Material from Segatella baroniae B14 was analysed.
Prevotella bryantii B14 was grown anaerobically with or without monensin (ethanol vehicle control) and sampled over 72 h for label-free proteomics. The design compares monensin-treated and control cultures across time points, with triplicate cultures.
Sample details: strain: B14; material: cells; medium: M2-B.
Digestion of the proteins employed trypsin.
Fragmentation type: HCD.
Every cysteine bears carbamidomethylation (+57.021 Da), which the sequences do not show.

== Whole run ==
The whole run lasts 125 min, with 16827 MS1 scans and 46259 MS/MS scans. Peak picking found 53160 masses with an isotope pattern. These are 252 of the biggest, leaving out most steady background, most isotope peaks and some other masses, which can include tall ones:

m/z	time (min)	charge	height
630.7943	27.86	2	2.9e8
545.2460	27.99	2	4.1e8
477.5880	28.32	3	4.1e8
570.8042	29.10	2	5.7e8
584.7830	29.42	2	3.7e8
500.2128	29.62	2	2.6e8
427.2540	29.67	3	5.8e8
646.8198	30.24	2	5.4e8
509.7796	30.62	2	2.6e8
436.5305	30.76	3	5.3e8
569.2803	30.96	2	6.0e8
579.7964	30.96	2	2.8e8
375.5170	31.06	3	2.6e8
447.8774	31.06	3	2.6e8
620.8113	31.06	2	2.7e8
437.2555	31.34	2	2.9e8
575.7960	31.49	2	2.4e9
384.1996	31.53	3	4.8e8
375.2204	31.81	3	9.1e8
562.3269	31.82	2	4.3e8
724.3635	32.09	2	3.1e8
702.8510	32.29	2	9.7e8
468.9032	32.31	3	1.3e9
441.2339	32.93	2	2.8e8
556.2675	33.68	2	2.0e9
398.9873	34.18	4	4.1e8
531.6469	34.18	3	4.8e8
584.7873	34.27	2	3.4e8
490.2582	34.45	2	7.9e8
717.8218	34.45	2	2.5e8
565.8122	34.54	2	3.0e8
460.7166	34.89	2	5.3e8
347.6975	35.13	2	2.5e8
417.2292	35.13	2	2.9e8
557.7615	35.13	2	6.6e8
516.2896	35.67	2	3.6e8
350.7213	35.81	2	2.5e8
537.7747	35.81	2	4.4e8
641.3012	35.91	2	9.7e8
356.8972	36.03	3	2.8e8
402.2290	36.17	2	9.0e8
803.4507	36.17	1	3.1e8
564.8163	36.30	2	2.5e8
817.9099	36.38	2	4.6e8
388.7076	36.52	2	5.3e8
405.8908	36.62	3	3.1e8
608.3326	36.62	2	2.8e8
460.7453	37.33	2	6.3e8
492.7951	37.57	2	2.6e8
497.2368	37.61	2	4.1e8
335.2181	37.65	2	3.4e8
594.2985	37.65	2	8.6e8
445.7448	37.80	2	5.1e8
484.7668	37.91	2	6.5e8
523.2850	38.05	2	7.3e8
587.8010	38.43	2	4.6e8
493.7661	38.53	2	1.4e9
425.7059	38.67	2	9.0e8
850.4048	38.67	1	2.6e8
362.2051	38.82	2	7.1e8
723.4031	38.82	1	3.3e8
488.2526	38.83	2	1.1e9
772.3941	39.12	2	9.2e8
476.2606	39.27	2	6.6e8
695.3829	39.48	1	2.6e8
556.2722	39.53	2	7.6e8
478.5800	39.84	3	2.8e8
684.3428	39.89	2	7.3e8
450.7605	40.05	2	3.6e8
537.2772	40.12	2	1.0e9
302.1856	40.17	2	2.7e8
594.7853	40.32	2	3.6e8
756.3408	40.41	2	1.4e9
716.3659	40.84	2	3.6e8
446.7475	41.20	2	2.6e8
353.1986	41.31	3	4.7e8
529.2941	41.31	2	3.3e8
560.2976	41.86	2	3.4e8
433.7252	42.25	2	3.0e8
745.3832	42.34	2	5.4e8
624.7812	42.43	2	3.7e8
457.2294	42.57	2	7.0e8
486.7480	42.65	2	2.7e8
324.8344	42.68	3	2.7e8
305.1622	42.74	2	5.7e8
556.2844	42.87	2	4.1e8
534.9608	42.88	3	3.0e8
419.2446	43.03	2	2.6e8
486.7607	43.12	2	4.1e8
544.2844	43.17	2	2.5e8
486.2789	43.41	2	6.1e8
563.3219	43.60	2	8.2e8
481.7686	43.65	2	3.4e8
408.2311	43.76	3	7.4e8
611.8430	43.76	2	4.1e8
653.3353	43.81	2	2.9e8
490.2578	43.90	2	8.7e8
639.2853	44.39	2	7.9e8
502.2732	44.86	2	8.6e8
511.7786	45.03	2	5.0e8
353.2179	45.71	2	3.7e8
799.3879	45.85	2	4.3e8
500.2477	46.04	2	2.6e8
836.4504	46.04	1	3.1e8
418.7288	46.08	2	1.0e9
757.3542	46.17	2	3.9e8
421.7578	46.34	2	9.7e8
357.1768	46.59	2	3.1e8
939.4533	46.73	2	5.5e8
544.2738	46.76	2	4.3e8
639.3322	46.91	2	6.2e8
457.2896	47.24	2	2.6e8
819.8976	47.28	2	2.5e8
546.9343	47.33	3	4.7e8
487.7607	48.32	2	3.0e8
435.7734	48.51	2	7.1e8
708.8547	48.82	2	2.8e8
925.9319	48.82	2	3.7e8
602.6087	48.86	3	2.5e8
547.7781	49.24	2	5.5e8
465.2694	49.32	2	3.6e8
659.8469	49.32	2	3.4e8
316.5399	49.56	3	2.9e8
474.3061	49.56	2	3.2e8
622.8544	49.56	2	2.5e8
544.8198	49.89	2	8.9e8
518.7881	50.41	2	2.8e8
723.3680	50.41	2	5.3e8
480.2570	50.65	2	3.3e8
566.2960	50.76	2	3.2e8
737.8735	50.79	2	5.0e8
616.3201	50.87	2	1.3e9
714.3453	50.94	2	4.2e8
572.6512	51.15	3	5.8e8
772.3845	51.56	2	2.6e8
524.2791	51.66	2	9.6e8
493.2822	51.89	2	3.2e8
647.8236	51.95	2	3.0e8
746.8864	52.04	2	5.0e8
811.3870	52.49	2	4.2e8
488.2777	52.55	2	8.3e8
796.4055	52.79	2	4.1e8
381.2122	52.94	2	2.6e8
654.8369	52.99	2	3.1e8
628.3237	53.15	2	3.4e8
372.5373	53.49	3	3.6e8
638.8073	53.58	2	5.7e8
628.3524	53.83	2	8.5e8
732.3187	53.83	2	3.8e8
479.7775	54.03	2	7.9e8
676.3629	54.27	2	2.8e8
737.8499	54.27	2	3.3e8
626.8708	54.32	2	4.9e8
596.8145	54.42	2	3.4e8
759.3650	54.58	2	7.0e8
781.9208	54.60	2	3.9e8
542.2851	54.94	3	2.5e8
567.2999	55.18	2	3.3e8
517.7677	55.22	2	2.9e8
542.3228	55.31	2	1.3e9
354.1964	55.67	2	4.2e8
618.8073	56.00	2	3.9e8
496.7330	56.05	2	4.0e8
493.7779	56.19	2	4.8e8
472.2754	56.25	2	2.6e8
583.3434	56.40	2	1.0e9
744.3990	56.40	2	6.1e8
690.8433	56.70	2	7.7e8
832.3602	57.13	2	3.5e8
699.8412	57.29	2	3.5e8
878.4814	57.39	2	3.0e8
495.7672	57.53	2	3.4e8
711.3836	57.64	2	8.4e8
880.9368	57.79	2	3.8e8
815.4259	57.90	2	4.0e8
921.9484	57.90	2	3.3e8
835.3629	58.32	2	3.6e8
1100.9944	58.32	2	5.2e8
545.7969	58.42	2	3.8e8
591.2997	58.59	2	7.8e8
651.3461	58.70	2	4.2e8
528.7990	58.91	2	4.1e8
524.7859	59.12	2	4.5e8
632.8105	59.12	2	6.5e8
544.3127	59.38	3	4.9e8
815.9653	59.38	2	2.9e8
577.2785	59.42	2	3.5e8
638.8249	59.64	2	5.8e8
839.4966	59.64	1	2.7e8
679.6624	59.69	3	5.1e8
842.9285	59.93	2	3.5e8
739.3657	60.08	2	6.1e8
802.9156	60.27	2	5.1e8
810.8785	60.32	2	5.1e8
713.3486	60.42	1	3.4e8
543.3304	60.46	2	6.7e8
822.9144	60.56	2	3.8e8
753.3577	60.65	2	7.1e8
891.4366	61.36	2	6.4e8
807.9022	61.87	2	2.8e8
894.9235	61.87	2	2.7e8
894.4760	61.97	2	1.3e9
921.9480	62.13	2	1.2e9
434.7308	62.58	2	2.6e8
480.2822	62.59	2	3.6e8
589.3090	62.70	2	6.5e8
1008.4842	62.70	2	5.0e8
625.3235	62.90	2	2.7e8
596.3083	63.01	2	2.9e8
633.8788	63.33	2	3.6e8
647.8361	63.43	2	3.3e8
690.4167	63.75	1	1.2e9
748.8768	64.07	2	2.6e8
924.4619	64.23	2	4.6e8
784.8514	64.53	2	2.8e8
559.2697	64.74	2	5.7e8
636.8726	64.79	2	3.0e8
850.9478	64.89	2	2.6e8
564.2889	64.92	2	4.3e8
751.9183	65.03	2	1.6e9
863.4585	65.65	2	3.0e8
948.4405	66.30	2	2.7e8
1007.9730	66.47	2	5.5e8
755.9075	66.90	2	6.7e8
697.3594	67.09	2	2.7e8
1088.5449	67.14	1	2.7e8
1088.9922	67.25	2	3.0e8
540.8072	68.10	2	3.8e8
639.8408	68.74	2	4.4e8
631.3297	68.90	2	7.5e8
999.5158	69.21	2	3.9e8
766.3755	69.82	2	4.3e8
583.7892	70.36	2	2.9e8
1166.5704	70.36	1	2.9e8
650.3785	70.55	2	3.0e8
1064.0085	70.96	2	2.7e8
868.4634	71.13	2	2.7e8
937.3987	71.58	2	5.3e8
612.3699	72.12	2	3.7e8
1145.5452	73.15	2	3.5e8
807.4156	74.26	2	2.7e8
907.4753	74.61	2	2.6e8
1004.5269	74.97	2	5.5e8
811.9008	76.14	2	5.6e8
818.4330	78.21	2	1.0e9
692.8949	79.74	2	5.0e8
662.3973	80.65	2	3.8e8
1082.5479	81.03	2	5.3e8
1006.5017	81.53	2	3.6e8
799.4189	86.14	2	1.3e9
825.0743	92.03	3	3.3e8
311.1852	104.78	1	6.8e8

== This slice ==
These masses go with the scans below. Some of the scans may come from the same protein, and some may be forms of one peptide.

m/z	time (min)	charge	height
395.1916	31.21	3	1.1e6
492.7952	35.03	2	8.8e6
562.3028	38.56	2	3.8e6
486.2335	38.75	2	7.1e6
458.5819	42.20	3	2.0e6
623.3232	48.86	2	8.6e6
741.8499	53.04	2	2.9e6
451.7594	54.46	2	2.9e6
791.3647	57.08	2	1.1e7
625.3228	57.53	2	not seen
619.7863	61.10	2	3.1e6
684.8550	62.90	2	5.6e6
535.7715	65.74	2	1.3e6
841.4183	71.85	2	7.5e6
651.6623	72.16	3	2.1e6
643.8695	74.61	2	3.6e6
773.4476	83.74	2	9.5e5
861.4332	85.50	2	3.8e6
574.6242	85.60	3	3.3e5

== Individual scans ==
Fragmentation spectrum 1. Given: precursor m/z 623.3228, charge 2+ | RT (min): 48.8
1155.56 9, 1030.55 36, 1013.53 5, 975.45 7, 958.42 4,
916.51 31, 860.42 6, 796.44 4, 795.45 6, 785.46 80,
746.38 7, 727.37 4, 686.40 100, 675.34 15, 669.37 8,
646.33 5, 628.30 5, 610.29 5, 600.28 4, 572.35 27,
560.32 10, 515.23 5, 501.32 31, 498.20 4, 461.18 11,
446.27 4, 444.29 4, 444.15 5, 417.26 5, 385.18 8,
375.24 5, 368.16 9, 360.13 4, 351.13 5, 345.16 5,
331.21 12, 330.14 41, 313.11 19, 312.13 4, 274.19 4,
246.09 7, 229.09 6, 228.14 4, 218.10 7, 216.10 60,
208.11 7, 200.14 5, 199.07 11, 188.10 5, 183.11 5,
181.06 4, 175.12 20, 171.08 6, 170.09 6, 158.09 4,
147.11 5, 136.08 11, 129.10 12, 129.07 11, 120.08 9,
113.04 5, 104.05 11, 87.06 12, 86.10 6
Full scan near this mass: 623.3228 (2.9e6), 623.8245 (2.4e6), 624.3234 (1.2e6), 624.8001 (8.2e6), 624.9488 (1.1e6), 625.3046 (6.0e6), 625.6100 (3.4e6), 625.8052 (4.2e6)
Peaks accounted for:
mz,ion
175.12,y(1)
274.19,y(2)
331.21,y(3)
444.29,y(4)
501.32,y(5)
572.35,y(6)
686.40,y(7)
785.46,y(8)
916.51,y(9)
1030.55,y(10)
216.10,b(2)
330.14,b(3)
461.18,b(4)
158.09,y(1)-NH3
669.37,y(7)-NH3
1013.53,y(10)-NH3
199.07,b(2)-NH3
312.13,b(3)-H2O
313.11,b(3)-NH3
444.15,b(4)-NH3
188.10,a(2)
129.07,AG internal
218.10,NM-CO internal
228.14,GLG internal
229.09,NN internal
246.09,NM internal
345.16,NMV internal
360.13,NNM internal
86.10,imm(L/I)
87.06,imm(N)
104.05,imm(M)
Proposed peptide: TNNMVNAGLGVR
Estimated probability: 0.99

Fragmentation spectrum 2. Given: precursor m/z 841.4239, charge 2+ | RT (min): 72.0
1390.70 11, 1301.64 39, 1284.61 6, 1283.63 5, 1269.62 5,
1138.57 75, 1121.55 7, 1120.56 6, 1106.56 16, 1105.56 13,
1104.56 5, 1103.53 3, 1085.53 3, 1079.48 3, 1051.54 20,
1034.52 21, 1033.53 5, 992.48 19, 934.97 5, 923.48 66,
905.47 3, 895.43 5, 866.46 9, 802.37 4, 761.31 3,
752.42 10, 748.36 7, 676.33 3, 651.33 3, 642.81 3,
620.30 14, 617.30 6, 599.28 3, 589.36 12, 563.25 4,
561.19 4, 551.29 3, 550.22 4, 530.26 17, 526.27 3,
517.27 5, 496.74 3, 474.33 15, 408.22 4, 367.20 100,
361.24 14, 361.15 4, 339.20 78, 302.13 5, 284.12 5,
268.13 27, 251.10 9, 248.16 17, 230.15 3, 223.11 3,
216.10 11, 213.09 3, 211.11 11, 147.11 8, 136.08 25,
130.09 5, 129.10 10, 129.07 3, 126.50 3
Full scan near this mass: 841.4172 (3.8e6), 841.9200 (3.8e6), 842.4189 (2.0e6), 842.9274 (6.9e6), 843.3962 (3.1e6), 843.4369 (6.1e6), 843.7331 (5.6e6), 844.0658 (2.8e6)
Peaks accounted for:
mz,ion
147.11,y(1)
551.29,y(4)
1104.56,y(9)
302.13,b(3)
129.10,y(1)-H2O
130.09,y(1)-NH3
284.12,b(3)-H2O
136.08,imm(Y)
Proposed peptide: ATELYPEDVLFQEK
Estimated probability: 0.90

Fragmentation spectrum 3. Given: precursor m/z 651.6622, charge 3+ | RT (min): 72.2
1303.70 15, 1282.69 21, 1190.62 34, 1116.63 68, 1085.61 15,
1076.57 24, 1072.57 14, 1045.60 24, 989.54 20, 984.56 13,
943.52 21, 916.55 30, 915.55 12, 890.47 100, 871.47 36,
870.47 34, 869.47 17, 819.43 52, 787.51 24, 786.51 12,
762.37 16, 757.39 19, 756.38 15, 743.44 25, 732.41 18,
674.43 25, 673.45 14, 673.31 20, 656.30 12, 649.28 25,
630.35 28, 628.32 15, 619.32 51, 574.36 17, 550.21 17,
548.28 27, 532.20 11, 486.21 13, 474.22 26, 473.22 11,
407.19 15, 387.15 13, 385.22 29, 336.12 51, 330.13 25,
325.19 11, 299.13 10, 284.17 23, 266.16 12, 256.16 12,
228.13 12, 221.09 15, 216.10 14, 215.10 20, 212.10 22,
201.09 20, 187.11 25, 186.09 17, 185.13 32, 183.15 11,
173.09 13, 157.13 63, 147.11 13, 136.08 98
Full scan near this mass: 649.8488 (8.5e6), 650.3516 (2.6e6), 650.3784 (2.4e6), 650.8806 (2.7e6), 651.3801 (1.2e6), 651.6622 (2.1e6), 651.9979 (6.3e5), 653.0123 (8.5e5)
Peaks accounted for:
mz,ion
147.11,y(1)
284.17,y(2)
385.22,y(3)
548.28,y(4)
619.32,y(5)
732.41,y(6)
819.43,y(7)
890.47,y(8)
989.54,y(9)
1076.57,y(10)
1190.62,y(11)
1303.70,y(12)
221.09,b(2)
336.12,b(3)
550.21,b(5)
649.28,b(6)
762.37,b(7)
266.16,y(2)-H2O
532.20,b(5)-H2O
157.13,IA-CO internal
185.13,IA internal
187.11,SV internal
215.10,DV internal
228.13,IN internal
330.13,DVD internal
387.15,GDVD internal
473.22,AYTH internal
136.08,imm(Y)
Proposed peptide: YGDVDVINSVASIAYTHK picked at isotope +1
Estimated probability: 0.99

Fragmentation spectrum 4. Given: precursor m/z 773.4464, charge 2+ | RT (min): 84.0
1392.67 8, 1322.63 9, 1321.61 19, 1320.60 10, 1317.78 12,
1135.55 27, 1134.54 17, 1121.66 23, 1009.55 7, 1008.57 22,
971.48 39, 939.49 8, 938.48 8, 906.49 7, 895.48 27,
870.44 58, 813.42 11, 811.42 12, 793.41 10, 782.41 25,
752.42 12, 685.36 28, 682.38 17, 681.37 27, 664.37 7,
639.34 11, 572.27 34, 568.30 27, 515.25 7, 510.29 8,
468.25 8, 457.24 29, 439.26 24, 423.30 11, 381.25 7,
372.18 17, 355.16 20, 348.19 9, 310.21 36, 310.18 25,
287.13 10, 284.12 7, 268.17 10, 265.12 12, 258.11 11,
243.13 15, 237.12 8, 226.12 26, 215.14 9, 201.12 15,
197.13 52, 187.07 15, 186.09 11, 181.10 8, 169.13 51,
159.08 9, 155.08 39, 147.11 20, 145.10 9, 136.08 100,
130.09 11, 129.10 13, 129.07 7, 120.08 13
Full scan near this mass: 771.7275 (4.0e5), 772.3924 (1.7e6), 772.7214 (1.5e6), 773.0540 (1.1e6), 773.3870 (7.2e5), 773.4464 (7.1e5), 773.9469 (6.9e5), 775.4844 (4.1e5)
Peaks accounted for:
mz,ion
147.11,y(1)
348.19,y(4)
681.37,y(7)
782.41,y(8)
895.48,y(9)
1008.57,y(10)
1121.66,y(11)
1317.78,y(13)
129.10,y(1)-H2O
130.09,y(1)-NH3
201.12,a(2)
310.21,PVL internal
423.30,PVLL internal
136.08,imm(Y)
Proposed peptide: EVPVLLLTGYLGSGK
Estimated probability: 0.98
Probable co-eluting peptide: ATAPVLEELAGEYTGQIDFYK [z=3] - y(2) 310.18, y(3) 457.24, y(4) 572.27, b(7) 682.38, y(5) 685.36, b(8) 811.42, y(6) 813.42, y(7) 870.44, y(8) 971.48, y(9) 1134.54, y(11) 1320.60

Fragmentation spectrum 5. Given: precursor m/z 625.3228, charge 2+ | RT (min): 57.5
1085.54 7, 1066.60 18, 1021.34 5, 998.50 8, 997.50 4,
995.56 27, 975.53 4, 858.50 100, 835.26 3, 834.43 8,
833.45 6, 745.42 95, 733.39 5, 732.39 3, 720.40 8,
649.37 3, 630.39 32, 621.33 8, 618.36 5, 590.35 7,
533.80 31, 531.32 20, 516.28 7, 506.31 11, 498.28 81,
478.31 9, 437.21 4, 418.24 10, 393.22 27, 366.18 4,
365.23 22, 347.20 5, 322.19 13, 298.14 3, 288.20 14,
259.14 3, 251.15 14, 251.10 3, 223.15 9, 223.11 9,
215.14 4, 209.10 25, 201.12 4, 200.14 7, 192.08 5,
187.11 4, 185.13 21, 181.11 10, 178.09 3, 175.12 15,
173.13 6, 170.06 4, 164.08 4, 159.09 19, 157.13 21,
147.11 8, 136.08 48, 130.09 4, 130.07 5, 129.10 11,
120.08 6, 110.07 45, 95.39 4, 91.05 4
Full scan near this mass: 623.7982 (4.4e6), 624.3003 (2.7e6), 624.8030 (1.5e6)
Peaks accounted for:
mz,ion
147.11,y(1)
975.53,y(10)
129.10,y(1)-H2O
130.09,y(1)-NH3
159.09,imm(W)
Proposed peptide: WSGMINAAVATK picked at isotope +1
Estimated probability: 0.35
Runners-up: anything else [0.65]

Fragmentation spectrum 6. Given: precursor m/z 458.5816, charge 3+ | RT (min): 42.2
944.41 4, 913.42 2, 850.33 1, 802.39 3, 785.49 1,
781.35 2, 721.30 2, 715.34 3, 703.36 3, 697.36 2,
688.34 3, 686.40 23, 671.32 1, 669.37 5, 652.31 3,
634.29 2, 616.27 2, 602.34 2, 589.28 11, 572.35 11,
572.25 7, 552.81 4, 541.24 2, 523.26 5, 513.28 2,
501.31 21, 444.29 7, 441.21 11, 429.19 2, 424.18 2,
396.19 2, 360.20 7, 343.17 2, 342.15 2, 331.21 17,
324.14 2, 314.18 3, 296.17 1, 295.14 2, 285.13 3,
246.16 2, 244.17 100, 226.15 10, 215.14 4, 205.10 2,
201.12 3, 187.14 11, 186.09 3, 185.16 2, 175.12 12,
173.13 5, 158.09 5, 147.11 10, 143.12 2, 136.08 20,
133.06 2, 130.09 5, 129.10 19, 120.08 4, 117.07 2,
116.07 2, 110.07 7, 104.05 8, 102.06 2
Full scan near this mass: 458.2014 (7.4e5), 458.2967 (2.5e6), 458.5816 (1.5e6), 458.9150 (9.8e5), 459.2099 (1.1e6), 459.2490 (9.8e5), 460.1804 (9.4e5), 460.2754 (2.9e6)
Compared with scan 1, the neutral mass is about 128.09 Da heavier. Shared peaks include that scan's y(1), y(3), y(4), y(5), y(6) and y(7). Shifted by that mass: scan 1's b(4) to 589.28 (b(5) here).
Peaks accounted for:
mz,ion
175.12,y(1)
331.21,y(3)
444.29,y(4)
501.31,y(5)
572.35,y(6)
686.40,y(7)
589.28,b(5)
295.14,b(5)++
688.34,b(6)
802.39,b(7)
158.09,y(1)-NH3
314.18,y(3)-NH3
669.37,y(7)-NH3
441.21,b(4)-NH3
572.25,b(5)-NH3
671.32,b(6)-NH3
913.42,b(9)-NH3
104.05,imm(M)
Proposed peptide: KTNNMVNAGLGVR
Estimated probability: 0.99

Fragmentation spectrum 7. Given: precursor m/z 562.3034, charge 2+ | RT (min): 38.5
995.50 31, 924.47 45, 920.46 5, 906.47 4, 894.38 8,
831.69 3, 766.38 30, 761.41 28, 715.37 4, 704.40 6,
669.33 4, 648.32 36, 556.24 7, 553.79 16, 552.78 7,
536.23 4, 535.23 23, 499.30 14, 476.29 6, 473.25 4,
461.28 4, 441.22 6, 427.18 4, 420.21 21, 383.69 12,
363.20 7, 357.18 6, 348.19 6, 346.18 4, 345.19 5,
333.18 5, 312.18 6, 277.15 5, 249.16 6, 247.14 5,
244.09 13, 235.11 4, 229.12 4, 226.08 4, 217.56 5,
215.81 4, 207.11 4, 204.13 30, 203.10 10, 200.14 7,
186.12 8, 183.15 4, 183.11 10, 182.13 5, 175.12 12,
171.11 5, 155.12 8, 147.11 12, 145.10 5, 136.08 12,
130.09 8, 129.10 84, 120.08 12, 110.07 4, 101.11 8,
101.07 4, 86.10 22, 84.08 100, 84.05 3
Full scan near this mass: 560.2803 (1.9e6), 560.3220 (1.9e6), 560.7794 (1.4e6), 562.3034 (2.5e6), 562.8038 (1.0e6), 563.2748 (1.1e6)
Peaks accounted for:
mz,ion
147.11,y(1)
204.13,y(2)
333.18,y(3)
420.21,y(4)
535.23,y(5)
648.32,y(6)
761.41,y(7)
924.47,y(8)
995.50,y(9)
200.14,b(2)
363.20,b(3)
476.29,b(4)
704.40,b(6)
920.46,b(8)
129.10,y(1)-H2O
130.09,y(1)-NH3
186.12,y(2)-H2O
906.47,y(8)-H2O
182.13,b(2)-H2O
183.11,b(2)-NH3
345.19,b(3)-H2O
346.18,b(3)-NH3
101.11,a(1)
553.79,p-NH3++
207.11,AY-CO internal
229.12,LD internal
235.11,AY internal
249.16,YL-CO internal
277.15,YL internal
348.19,AYL internal
84.05,imm(E-H2O)
84.08,imm(K-NH3)
86.10,imm(L/I)
136.08,imm(Y)
Proposed peptide: KAYLLDSEGK
Estimated probability: 0.99

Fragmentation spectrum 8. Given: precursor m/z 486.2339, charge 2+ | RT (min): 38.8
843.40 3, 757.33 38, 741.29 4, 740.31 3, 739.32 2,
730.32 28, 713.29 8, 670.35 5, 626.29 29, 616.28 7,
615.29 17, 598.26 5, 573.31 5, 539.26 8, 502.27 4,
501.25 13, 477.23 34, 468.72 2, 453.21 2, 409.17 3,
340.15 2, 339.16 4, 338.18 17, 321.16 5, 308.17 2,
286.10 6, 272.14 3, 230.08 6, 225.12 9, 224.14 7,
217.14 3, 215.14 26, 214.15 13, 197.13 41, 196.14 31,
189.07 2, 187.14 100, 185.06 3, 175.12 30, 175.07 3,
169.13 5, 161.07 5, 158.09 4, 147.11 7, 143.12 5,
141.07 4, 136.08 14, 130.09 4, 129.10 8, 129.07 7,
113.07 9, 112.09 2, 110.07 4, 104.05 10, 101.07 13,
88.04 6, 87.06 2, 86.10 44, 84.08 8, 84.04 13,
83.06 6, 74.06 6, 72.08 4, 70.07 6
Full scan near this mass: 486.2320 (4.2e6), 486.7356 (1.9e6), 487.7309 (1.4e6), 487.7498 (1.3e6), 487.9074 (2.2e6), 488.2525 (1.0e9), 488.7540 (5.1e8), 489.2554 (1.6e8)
Peaks accounted for:
mz,ion
175.12,y(1)
338.18,y(2)
501.25,y(3)
615.29,y(4)
730.32,y(5)
843.40,y(6)
158.09,y(1)-NH3
321.16,y(2)-NH3
598.26,y(4)-NH3
713.29,y(5)-NH3
224.14,b(2)-H2O
225.12,b(2)-NH3
339.16,b(3)-H2O
340.15,b(3)-NH3
453.21,b(4)-H2O
101.07,a(1)
214.15,a(2)
477.23,p-H2O++
84.04,imm(Q-NH3)
86.10,imm(L/I)
87.06,imm(N)
88.04,imm(D)
112.09,imm(R-NH3)
136.08,imm(Y)
Proposed peptide: QLDNYYR
Estimated probability: 0.99

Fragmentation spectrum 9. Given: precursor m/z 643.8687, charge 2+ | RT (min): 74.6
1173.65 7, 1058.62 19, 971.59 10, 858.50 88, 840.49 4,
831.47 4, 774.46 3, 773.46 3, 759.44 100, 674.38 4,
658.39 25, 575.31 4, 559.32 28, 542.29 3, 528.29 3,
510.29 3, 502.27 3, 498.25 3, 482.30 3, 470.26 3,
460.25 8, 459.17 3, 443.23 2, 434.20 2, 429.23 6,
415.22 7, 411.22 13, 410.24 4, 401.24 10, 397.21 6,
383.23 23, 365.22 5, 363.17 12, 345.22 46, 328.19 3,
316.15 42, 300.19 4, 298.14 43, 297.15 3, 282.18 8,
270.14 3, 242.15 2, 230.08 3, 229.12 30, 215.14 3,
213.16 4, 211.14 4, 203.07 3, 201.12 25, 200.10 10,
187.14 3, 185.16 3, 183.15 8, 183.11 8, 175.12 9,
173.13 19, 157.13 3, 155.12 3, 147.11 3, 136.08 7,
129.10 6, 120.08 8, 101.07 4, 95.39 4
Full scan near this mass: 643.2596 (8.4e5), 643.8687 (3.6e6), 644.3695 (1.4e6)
Peaks accounted for:
mz,ion
175.12,y(1)
345.22,y(3)
460.25,y(4)
559.32,y(5)
658.39,y(6)
759.44,y(7)
858.50,y(8)
971.59,y(9)
1058.62,y(10)
1173.65,y(11)
229.12,b(2)
316.15,b(3)
429.23,b(4)
328.19,y(3)-NH3
443.23,y(4)-NH3
542.29,y(5)-NH3
840.49,y(8)-H2O
298.14,b(3)-H2O
411.22,b(4)-H2O
510.29,b(5)-H2O
201.12,a(2)
401.24,a(4)
185.16,IV-CO internal
203.07,DS internal
213.16,IV internal
282.18,SIV-H2O internal
300.19,SIV internal
415.22,DSIV internal
Proposed peptide: LDSIVTVVDGLR
Estimated probability: 0.99

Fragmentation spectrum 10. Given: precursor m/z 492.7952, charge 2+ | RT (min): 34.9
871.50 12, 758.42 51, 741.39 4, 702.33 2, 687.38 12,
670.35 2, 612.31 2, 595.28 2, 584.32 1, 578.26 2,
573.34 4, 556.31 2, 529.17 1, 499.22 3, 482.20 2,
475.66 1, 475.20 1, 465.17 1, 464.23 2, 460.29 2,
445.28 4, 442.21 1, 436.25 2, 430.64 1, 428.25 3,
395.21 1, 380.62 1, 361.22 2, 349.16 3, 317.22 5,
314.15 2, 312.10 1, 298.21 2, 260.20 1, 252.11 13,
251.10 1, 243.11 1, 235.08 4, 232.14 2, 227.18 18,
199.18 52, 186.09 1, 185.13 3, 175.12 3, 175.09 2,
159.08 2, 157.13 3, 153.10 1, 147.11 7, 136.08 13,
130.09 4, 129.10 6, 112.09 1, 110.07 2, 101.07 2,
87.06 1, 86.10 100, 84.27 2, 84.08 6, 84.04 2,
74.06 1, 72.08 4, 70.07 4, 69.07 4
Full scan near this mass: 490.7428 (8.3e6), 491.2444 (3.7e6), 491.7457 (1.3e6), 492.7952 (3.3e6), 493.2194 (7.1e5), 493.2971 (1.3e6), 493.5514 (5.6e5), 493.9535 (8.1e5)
Peaks accounted for:
mz,ion
147.11,y(1)
260.20,y(2)
317.22,y(3)
445.28,y(4)
573.34,y(5)
687.38,y(6)
758.42,y(7)
871.50,y(8)
436.25,y(8)++
227.18,b(2)
298.21,b(3)
129.10,y(1)-H2O
130.09,y(1)-NH3
428.25,y(4)-NH3
556.31,y(5)-NH3
670.35,y(6)-NH3
741.39,y(7)-NH3
199.18,a(2)
157.13,LA-CO internal
185.13,LA internal
186.09,AN internal
243.11,NQ internal
314.15,ANQ internal
442.21,ANQQ internal
84.04,imm(Q-NH3)
84.08,imm(K-NH3)
86.10,imm(L/I)
87.06,imm(N)
101.07,imm(Q)
Proposed peptide: ILANQQGIK
Estimated probability: 0.99

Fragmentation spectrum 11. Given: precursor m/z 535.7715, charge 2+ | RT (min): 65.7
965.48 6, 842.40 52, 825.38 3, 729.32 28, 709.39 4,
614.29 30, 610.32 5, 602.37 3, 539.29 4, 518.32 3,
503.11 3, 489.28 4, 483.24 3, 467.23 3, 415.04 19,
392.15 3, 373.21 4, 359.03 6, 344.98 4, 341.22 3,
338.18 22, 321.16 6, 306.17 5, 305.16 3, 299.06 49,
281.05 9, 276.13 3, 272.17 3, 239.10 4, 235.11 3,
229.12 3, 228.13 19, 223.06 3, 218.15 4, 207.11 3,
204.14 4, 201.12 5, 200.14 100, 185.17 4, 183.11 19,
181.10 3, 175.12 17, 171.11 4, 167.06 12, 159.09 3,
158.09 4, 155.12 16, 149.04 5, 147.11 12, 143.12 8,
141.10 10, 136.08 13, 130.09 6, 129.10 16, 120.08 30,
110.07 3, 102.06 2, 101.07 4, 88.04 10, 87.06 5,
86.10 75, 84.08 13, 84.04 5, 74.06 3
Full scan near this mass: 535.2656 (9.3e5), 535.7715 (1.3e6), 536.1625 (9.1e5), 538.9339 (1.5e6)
Peaks accounted for:
mz,ion
175.12,y(1)
338.18,y(2)
467.23,y(3)
614.29,y(4)
729.32,y(5)
842.40,y(6)
228.13,b(2)
341.22,b(3)
158.09,y(1)-NH3
321.16,y(2)-NH3
825.38,y(6)-NH3
87.06,a(1)
200.14,a(2)
201.12,LD-CO internal
229.12,LD internal
84.04,imm(E-H2O)
86.10,imm(L/I)
88.04,imm(D)
102.06,imm(E)
120.08,imm(F)
136.08,imm(Y)
Proposed peptide: NILDFEYR picked at isotope +1
Estimated probability: 0.99

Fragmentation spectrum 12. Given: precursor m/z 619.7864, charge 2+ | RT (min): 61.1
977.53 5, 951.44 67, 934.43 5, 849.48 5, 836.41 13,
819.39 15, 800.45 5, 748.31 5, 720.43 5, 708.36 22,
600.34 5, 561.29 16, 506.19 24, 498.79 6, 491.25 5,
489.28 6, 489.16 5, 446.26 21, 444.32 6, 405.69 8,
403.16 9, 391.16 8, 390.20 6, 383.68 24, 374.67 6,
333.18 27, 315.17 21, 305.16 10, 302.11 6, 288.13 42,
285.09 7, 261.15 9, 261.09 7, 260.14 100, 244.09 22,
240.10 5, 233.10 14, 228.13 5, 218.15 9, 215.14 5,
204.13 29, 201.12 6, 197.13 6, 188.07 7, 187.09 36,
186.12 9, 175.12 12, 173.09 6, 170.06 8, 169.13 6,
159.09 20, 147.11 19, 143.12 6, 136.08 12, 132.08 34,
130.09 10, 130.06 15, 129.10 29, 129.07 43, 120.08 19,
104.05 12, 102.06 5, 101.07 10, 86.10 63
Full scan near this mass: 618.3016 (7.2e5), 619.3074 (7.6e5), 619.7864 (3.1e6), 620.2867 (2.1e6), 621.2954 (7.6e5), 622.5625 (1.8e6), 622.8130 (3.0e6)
Peaks accounted for:
mz,ion
147.11,y(1)
204.13,y(2)
333.18,y(3)
446.26,y(4)
561.29,y(5)
708.36,y(6)
836.41,y(7)
951.44,y(8)
288.13,b(2)
403.16,b(3)
129.10,y(1)-H2O
130.09,y(1)-NH3
186.12,y(2)-H2O
315.17,y(3)-H2O
819.39,y(7)-NH3
260.14,a(2)
244.09,DQ internal
302.11,WD internal
391.16,DQF internal
506.19,DQFD internal
86.10,imm(L/I)
101.07,imm(Q)
102.06,imm(E)
120.08,imm(F)
159.09,imm(W)
Proposed peptide: TWDQFDIEGK
Estimated probability: 0.99

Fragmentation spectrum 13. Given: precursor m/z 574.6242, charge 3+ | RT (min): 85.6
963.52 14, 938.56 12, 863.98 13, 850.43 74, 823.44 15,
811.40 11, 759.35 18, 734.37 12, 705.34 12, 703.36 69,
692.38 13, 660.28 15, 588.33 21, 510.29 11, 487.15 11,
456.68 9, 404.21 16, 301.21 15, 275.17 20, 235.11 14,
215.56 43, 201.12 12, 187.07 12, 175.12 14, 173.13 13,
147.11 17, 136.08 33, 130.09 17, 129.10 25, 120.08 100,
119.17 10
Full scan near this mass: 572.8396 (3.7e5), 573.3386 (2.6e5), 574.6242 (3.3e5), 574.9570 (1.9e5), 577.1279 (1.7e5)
Peaks accounted for:
mz,ion
147.11,y(1)
275.17,y(3)
404.21,y(4)
588.33,y(6)
703.36,y(7)
850.43,y(8)
963.52,y(9)
660.28,b(6)
759.35,b(7)
129.10,y(1)-H2O
130.09,y(1)-NH3
201.12,y(2)-NH3
187.07,DA internal
120.08,imm(F)
Proposed peptide: TNESLDVLFDALEGAK
Estimated probability: 0.99

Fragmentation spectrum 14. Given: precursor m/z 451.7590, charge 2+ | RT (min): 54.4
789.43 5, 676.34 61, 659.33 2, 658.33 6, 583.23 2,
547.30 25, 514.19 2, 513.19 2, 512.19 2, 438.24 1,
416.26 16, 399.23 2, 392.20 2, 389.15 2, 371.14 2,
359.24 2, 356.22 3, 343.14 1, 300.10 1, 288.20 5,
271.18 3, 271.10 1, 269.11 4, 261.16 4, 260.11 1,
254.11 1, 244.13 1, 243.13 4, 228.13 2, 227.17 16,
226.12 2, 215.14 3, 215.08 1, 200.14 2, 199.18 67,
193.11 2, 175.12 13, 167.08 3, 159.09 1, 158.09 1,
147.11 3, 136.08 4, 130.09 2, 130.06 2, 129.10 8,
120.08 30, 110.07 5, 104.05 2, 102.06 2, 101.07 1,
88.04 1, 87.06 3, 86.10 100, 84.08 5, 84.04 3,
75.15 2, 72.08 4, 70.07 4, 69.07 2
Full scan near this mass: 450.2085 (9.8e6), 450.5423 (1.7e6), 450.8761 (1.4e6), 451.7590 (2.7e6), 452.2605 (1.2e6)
Peaks accounted for:
mz,ion
175.12,y(1)
288.20,y(2)
359.24,y(3)
416.26,y(4)
547.30,y(5)
676.34,y(6)
789.43,y(7)
227.17,b(2)
356.22,b(3)
158.09,y(1)-NH3
271.18,y(2)-NH3
399.23,y(4)-NH3
658.33,y(6)-H2O
199.18,a(2)
215.14,IE-CO internal
243.13,IE internal
260.11,MGA internal
389.15,EMGA internal
84.04,imm(E-H2O)
86.10,imm(L/I)
102.06,imm(E)
104.05,imm(M)
Proposed peptide: LIEMGAIR
Estimated probability: 0.99

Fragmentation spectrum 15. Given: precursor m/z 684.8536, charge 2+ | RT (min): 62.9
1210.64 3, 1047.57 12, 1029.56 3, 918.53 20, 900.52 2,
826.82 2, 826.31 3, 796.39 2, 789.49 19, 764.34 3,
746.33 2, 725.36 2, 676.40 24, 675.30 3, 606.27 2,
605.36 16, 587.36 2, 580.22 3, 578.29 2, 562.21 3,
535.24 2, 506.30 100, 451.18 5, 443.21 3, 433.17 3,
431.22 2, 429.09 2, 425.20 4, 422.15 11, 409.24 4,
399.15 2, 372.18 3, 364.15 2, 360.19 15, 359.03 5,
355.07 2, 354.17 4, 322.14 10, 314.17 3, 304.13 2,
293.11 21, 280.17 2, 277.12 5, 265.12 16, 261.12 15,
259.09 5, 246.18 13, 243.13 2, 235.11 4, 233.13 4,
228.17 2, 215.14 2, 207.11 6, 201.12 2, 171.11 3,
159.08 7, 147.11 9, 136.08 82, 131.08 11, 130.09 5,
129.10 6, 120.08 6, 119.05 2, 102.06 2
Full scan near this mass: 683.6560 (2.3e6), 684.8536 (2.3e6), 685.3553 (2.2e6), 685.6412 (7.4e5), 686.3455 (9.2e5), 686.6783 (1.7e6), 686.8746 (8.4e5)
Peaks accounted for:
mz,ion
147.11,y(1)
246.18,y(2)
409.24,y(3)
506.30,y(4)
605.36,y(5)
676.40,y(6)
789.49,y(7)
918.53,y(8)
1047.57,y(9)
1210.64,y(10)
159.08,b(2)
322.14,b(3)
451.18,b(4)
580.22,b(5)
764.34,b(7)
129.10,y(1)-H2O
130.09,y(1)-NH3
228.17,y(2)-H2O
900.52,y(8)-H2O
1029.56,y(9)-H2O
304.13,b(3)-H2O
433.17,b(4)-H2O
562.21,b(5)-H2O
675.30,b(6)-H2O
131.08,a(2)
171.11,AV internal
207.11,AY-CO internal
215.14,EL-CO internal
233.13,PY-CO internal
235.11,AY internal
243.13,EL internal
259.09,EE internal
261.12,PY internal
265.12,YE-CO internal
293.11,YE internal
314.17,ELA internal
354.17,EEL-H2O internal
360.19,VPY internal
364.15,AYE internal
372.18,EEL internal
422.15,YEE internal
443.21,EELA internal
535.24,YEEL internal
102.06,imm(E)
136.08,imm(Y)
Proposed peptide: SAYEELAVPYVK
Estimated probability: 0.99

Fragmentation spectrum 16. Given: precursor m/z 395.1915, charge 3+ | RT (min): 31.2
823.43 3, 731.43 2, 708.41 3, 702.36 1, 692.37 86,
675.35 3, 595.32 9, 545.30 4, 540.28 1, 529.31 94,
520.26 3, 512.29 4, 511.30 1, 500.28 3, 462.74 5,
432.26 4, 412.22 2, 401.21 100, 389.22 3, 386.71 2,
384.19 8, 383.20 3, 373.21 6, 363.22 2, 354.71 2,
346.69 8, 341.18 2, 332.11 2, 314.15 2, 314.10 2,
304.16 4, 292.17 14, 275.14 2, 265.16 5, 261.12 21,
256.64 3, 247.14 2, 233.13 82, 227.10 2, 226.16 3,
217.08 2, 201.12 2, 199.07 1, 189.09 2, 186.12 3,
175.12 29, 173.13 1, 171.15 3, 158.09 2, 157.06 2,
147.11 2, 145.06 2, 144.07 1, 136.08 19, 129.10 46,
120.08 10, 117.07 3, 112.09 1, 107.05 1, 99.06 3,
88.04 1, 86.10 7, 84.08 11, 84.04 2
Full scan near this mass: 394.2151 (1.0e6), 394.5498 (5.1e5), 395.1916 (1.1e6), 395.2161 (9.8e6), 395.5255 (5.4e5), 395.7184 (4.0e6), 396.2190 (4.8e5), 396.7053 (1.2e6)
Peaks accounted for:
mz,ion
175.12,y(1)
304.16,y(2)
432.26,y(3)
595.32,y(4)
708.41,y(5)
354.71,y(5)++
823.43,y(6)
412.22,y(6)++
462.74,y(7)++
520.26,y(8)++
145.06,b(2)
158.09,y(1)-NH3
117.07,a(2)
84.04,imm(E-H2O)
84.08,imm(K-NH3)
86.10,imm(L/I)
88.04,imm(D)
112.09,imm(R-NH3)
136.08,imm(Y)
Proposed peptide: GSDTDIYKER
Estimated probability: 0.90

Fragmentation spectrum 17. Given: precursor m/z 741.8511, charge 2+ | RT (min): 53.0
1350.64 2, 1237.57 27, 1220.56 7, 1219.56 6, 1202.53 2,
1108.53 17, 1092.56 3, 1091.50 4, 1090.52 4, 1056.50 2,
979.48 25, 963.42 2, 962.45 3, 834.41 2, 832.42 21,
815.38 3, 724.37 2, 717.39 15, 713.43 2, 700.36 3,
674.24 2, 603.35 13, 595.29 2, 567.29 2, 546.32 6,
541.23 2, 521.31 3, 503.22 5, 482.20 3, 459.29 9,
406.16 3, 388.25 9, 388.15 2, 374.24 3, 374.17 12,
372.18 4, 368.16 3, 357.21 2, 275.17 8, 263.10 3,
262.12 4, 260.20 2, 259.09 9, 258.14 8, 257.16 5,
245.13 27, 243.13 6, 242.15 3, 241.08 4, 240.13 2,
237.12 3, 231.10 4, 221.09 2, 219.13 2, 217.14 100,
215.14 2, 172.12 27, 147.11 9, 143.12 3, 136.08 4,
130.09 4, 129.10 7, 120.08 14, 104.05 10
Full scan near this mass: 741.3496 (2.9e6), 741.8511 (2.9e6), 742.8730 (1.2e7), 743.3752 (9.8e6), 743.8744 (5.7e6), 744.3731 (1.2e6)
Peaks accounted for:
mz,ion
147.11,y(1)
275.17,y(2)
388.25,y(3)
459.29,y(4)
546.32,y(5)
603.35,y(6)
717.39,y(7)
832.42,y(8)
979.48,y(9)
1108.53,y(10)
1237.57,y(11)
1350.64,y(12)
245.13,b(2)
374.17,b(3)
129.10,y(1)-H2O
130.09,y(1)-NH3
257.16,y(2)-H2O
258.14,y(2)-NH3
700.36,y(7)-NH3
815.38,y(8)-NH3
962.45,y(9)-NH3
1090.52,y(10)-H2O
1091.50,y(10)-NH3
1219.56,y(11)-H2O
217.14,a(2)
215.14,IE-CO internal
231.10,EE-CO internal
241.08,EE-H2O internal
242.15,LQ internal
243.13,IE internal
259.09,EE internal
263.10,FD internal
372.18,IEE internal
388.15,EEF-H2O internal
406.16,EEF internal
104.05,imm(M)
120.08,imm(F)
1220.56,y(11)-H2O isotope
Proposed peptide: MIEEFDNGSALQK picked at isotope +1
Estimated probability: 0.99

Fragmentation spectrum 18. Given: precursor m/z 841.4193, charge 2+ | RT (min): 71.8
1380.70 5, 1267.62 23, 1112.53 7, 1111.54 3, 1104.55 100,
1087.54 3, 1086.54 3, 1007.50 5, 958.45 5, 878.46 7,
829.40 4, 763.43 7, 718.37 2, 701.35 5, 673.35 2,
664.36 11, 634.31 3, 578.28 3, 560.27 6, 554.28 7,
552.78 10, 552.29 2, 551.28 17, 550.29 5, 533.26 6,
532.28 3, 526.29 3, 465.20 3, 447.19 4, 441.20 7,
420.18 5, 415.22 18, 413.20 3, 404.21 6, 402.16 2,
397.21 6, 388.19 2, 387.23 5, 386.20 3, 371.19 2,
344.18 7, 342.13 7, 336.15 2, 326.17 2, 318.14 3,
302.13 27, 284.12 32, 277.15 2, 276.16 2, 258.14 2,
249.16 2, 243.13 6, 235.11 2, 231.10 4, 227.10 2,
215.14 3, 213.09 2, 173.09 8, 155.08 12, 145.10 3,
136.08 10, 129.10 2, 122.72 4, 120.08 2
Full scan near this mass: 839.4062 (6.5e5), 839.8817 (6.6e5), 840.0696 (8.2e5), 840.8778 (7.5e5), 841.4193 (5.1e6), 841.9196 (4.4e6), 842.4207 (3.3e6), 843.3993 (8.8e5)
Same precursor as scan 2 and at about the same time. Shared peaks include scan 2's b(3), y(4) and y(9).
Peaks accounted for:
mz,ion
276.16,y(2)
404.21,y(3)
551.28,y(4)
664.36,y(5)
763.43,y(6)
878.46,y(7)
1007.50,y(8)
1104.55,y(9)
552.78,y(9)++
1267.62,y(10)
634.31,y(10)++
1380.70,y(11)
173.09,b(2)
302.13,b(3)
415.22,b(4)
578.28,b(5)
129.10,y(1)-H2O
258.14,y(2)-H2O
386.20,y(3)-H2O
1086.54,y(9)-H2O
1087.54,y(9)-NH3
155.08,b(2)-H2O
284.12,b(3)-H2O
397.21,b(4)-H2O
560.27,b(5)-H2O
145.10,a(2)
550.29,a(5)
213.09,TE-H2O internal
215.14,EL-CO internal
227.10,PE internal
231.10,TE internal
243.13,EL internal
249.16,LY-CO internal
277.15,LY internal
326.17,TEL-H2O internal
342.13,PED internal
344.18,TEL internal
441.20,PEDV internal
554.28,PEDVL internal
701.35,PEDVLF internal
120.08,imm(F)
136.08,imm(Y)
Proposed peptide: ATELYPEDVLFQEK
Estimated probability: 0.99

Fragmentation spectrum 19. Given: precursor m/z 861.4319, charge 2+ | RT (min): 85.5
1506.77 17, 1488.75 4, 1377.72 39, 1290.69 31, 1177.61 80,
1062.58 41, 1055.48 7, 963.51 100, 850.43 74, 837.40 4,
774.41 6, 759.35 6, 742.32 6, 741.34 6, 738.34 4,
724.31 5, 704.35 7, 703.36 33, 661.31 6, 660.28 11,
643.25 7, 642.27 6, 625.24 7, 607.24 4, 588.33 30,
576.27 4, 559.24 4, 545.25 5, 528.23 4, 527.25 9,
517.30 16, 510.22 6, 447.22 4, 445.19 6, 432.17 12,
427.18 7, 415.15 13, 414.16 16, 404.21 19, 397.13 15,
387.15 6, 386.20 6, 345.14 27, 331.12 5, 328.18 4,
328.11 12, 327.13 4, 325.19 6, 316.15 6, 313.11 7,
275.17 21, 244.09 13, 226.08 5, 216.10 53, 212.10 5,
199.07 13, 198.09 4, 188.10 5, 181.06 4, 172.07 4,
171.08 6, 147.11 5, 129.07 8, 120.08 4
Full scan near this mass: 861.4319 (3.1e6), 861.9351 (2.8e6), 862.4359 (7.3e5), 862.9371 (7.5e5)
Same neutral mass as scan 13, in a different charge state and at about the same time. Shared peaks include that scan's b(7), y(1), y(3), y(4), y(6), y(7), y(8) and y(9).
Peaks accounted for:
mz,ion
147.11,y(1)
275.17,y(3)
404.21,y(4)
517.30,y(5)
588.33,y(6)
703.36,y(7)
850.43,y(8)
963.51,y(9)
1062.58,y(10)
1177.61,y(11)
1290.69,y(12)
1377.72,y(13)
1506.77,y(14)
216.10,b(2)
345.14,b(3)
432.17,b(4)
545.25,b(5)
660.28,b(6)
759.35,b(7)
386.20,y(4)-H2O
1488.75,y(14)-H2O
198.09,b(2)-H2O
199.07,b(2)-NH3
327.13,b(3)-H2O
328.11,b(3)-NH3
414.16,b(4)-H2O
415.15,b(4)-NH3
527.25,b(5)-H2O
528.23,b(5)-NH3
642.27,b(6)-H2O
643.25,b(6)-NH3
741.34,b(7)-H2O
742.32,b(7)-NH3
188.10,a(2)
129.07,GA internal
226.08,NE-H2O internal
244.09,NE internal
313.11,NES-H2O internal
316.15,SLD internal
328.18,LDV internal
331.12,NES internal
445.19,ESLD internal
447.22,LFDA internal
120.08,imm(F)
Proposed peptide: TNESLDVLFDALEGAK
Estimated probability: 0.99

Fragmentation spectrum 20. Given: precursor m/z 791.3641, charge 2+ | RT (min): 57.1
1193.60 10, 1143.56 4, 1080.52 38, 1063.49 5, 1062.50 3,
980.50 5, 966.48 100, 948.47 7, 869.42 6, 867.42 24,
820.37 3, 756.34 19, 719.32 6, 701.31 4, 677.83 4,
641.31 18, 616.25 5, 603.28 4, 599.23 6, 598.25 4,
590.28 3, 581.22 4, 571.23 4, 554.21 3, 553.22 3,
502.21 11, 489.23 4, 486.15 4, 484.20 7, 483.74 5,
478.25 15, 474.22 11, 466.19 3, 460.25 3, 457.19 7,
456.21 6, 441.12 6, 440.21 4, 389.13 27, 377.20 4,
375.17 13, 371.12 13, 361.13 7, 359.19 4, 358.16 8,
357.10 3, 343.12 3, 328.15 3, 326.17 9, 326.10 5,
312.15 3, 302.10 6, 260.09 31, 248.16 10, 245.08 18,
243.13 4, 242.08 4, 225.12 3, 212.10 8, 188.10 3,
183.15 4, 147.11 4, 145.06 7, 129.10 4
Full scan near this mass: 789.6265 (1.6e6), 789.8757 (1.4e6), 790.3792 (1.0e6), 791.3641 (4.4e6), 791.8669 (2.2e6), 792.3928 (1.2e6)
Peaks accounted for:
mz,ion
147.11,y(1)
248.16,y(2)
377.20,y(3)
478.25,y(4)
641.31,y(5)
756.34,y(6)
869.42,y(7)
966.48,y(8)
483.74,y(8)++
1080.52,y(9)
1193.60,y(10)
145.06,b(2)
260.09,b(3)
389.13,b(4)
502.21,b(5)
616.25,b(6)
129.10,y(1)-H2O
359.19,y(3)-H2O
948.47,y(8)-H2O
1062.50,y(9)-H2O
1063.49,y(9)-NH3
242.08,b(3)-H2O
371.12,b(4)-H2O
484.20,b(5)-H2O
598.25,b(6)-H2O
599.23,b(6)-NH3
361.13,a(4)
474.22,a(5)
212.10,NP internal
225.12,EL-H2O internal
243.13,EL internal
245.08,DE internal
302.10,GDE internal
326.17,PID internal
358.16,DEL internal
440.21,NPID internal
489.23,PIDY internal
590.28,PIDYT internal
719.32,PIDYTE internal
Proposed peptide: SGDELNPIDYTETK
Estimated probability: 0.99

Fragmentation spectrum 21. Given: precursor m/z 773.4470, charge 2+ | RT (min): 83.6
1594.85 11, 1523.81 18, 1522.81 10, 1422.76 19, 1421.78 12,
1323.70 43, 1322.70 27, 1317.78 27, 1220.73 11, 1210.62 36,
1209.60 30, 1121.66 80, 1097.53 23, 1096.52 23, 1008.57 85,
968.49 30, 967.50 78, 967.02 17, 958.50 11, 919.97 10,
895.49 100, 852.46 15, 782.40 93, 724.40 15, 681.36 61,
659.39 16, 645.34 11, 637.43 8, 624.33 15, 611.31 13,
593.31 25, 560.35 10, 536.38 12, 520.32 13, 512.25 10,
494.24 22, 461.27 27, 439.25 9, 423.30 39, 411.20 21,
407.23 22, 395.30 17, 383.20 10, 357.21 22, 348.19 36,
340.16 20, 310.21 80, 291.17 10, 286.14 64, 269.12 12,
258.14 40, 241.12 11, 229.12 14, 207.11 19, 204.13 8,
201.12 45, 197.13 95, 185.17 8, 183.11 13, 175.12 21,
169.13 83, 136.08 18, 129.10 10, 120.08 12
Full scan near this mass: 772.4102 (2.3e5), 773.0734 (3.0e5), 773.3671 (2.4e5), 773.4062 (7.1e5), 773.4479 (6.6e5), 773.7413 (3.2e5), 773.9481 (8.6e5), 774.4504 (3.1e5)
Same precursor as scan 4 and at about the same time. Shared peaks include that scan's y(4), y(7), y(8), y(9), y(10), y(11) and y(13).
Peaks accounted for:
mz,ion
204.13,y(2)
291.17,y(3)
348.19,y(4)
461.27,y(5)
624.33,y(6)
681.36,y(7)
782.40,y(8)
895.49,y(9)
1008.57,y(10)
1121.66,y(11)
1220.73,y(12)
1317.78,y(13)
659.39,y(13)++
229.12,b(2)
129.10,y(1)-H2O
407.23,b(4)-H2O
520.32,b(5)-H2O
201.12,a(2)
258.14,LGS internal
310.21,PVL internal
423.30,PVLL internal
536.38,PVLLL internal
637.43,PVLLLT internal
136.08,imm(Y)
Proposed peptide: EVPVLLLTGYLGSGK
Estimated probability: 0.99

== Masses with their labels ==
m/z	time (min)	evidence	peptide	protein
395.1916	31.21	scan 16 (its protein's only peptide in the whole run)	GSDTDIYKER	Putative amidophosphoribosyltransferase (D8DWH7) (rests on one peptide)
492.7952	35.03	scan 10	ILANQQGIK	Cobalamin synthesis protein/P47K family protein (D8DVZ0)
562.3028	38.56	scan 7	KAYLLDSEGK	Tetratricopeptide repeat domain protein (D8DWF6)
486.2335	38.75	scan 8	QLDNYYR	Tetratricopeptide repeat domain protein (D8DWF6)
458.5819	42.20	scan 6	KTNNMVNAGLGVR	Tetratricopeptide repeat domain protein (D8DWF6)
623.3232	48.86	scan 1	TNNMVNAGLGVR	Tetratricopeptide repeat domain protein (D8DWF6)
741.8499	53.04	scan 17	MIEEFDNGSALQK picked at isotope +1	Cobalamin synthesis protein/P47K family protein (D8DVZ0)
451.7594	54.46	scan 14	LIEMGAIR	Tetratricopeptide repeat domain protein (D8DWF6)
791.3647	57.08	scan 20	SGDELNPIDYTETK	Tetratricopeptide repeat domain protein (D8DWF6)
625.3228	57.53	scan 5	WSGMINAAVATK picked at isotope +1 (only a guess)	Tetratricopeptide repeat domain protein (D8DWF6), if the peptide is right
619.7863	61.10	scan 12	TWDQFDIEGK	Tetratricopeptide repeat domain protein (D8DWF6)
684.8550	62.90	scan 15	SAYEELAVPYVK	Tetratricopeptide repeat domain protein (D8DWF6)
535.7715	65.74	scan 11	NILDFEYR picked at isotope +1	Tetratricopeptide repeat domain protein (D8DWF6)
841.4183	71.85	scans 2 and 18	ATELYPEDVLFQEK	Tetratricopeptide repeat domain protein (D8DWF6)
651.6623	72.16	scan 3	YGDVDVINSVASIAYTHK picked at isotope +1	Tetratricopeptide repeat domain protein (D8DWF6)
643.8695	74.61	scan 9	LDSIVTVVDGLR	Cobalamin synthesis protein/P47K family protein (D8DVZ0)
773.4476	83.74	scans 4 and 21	EVPVLLLTGYLGSGK	Cobalamin synthesis protein/P47K family protein (D8DVZ0)
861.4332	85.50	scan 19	TNESLDVLFDALEGAK	Tetratricopeptide repeat domain protein (D8DWF6)
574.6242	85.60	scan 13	TNESLDVLFDALEGAK	Tetratricopeptide repeat domain protein (D8DWF6)

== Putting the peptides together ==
- Scans 1, 2, 3, 6, 7, 8, 11, 12, 13, 14, 15, 18, 19 and 20: 12 peptides of Tetratricopeptide repeat domain protein (PBR_1988, D8DWF6, Segatella baroniae). These scans cover residues 466-491, 501-512, 514-521, 564-577, 697-704, 708-725, 813-819, 840-852, 854-863 and 954-967 of its 982 residues. Scan 5 may belong here too.
- Scans 4, 9, 10, 17 and 21: 4 peptides of Cobalamin synthesis protein/P47K family protein (PBR_1427, D8DVZ0, Segatella baroniae). These scans cover residues 6-20, 27-35 and 135-159 of its 170 residues.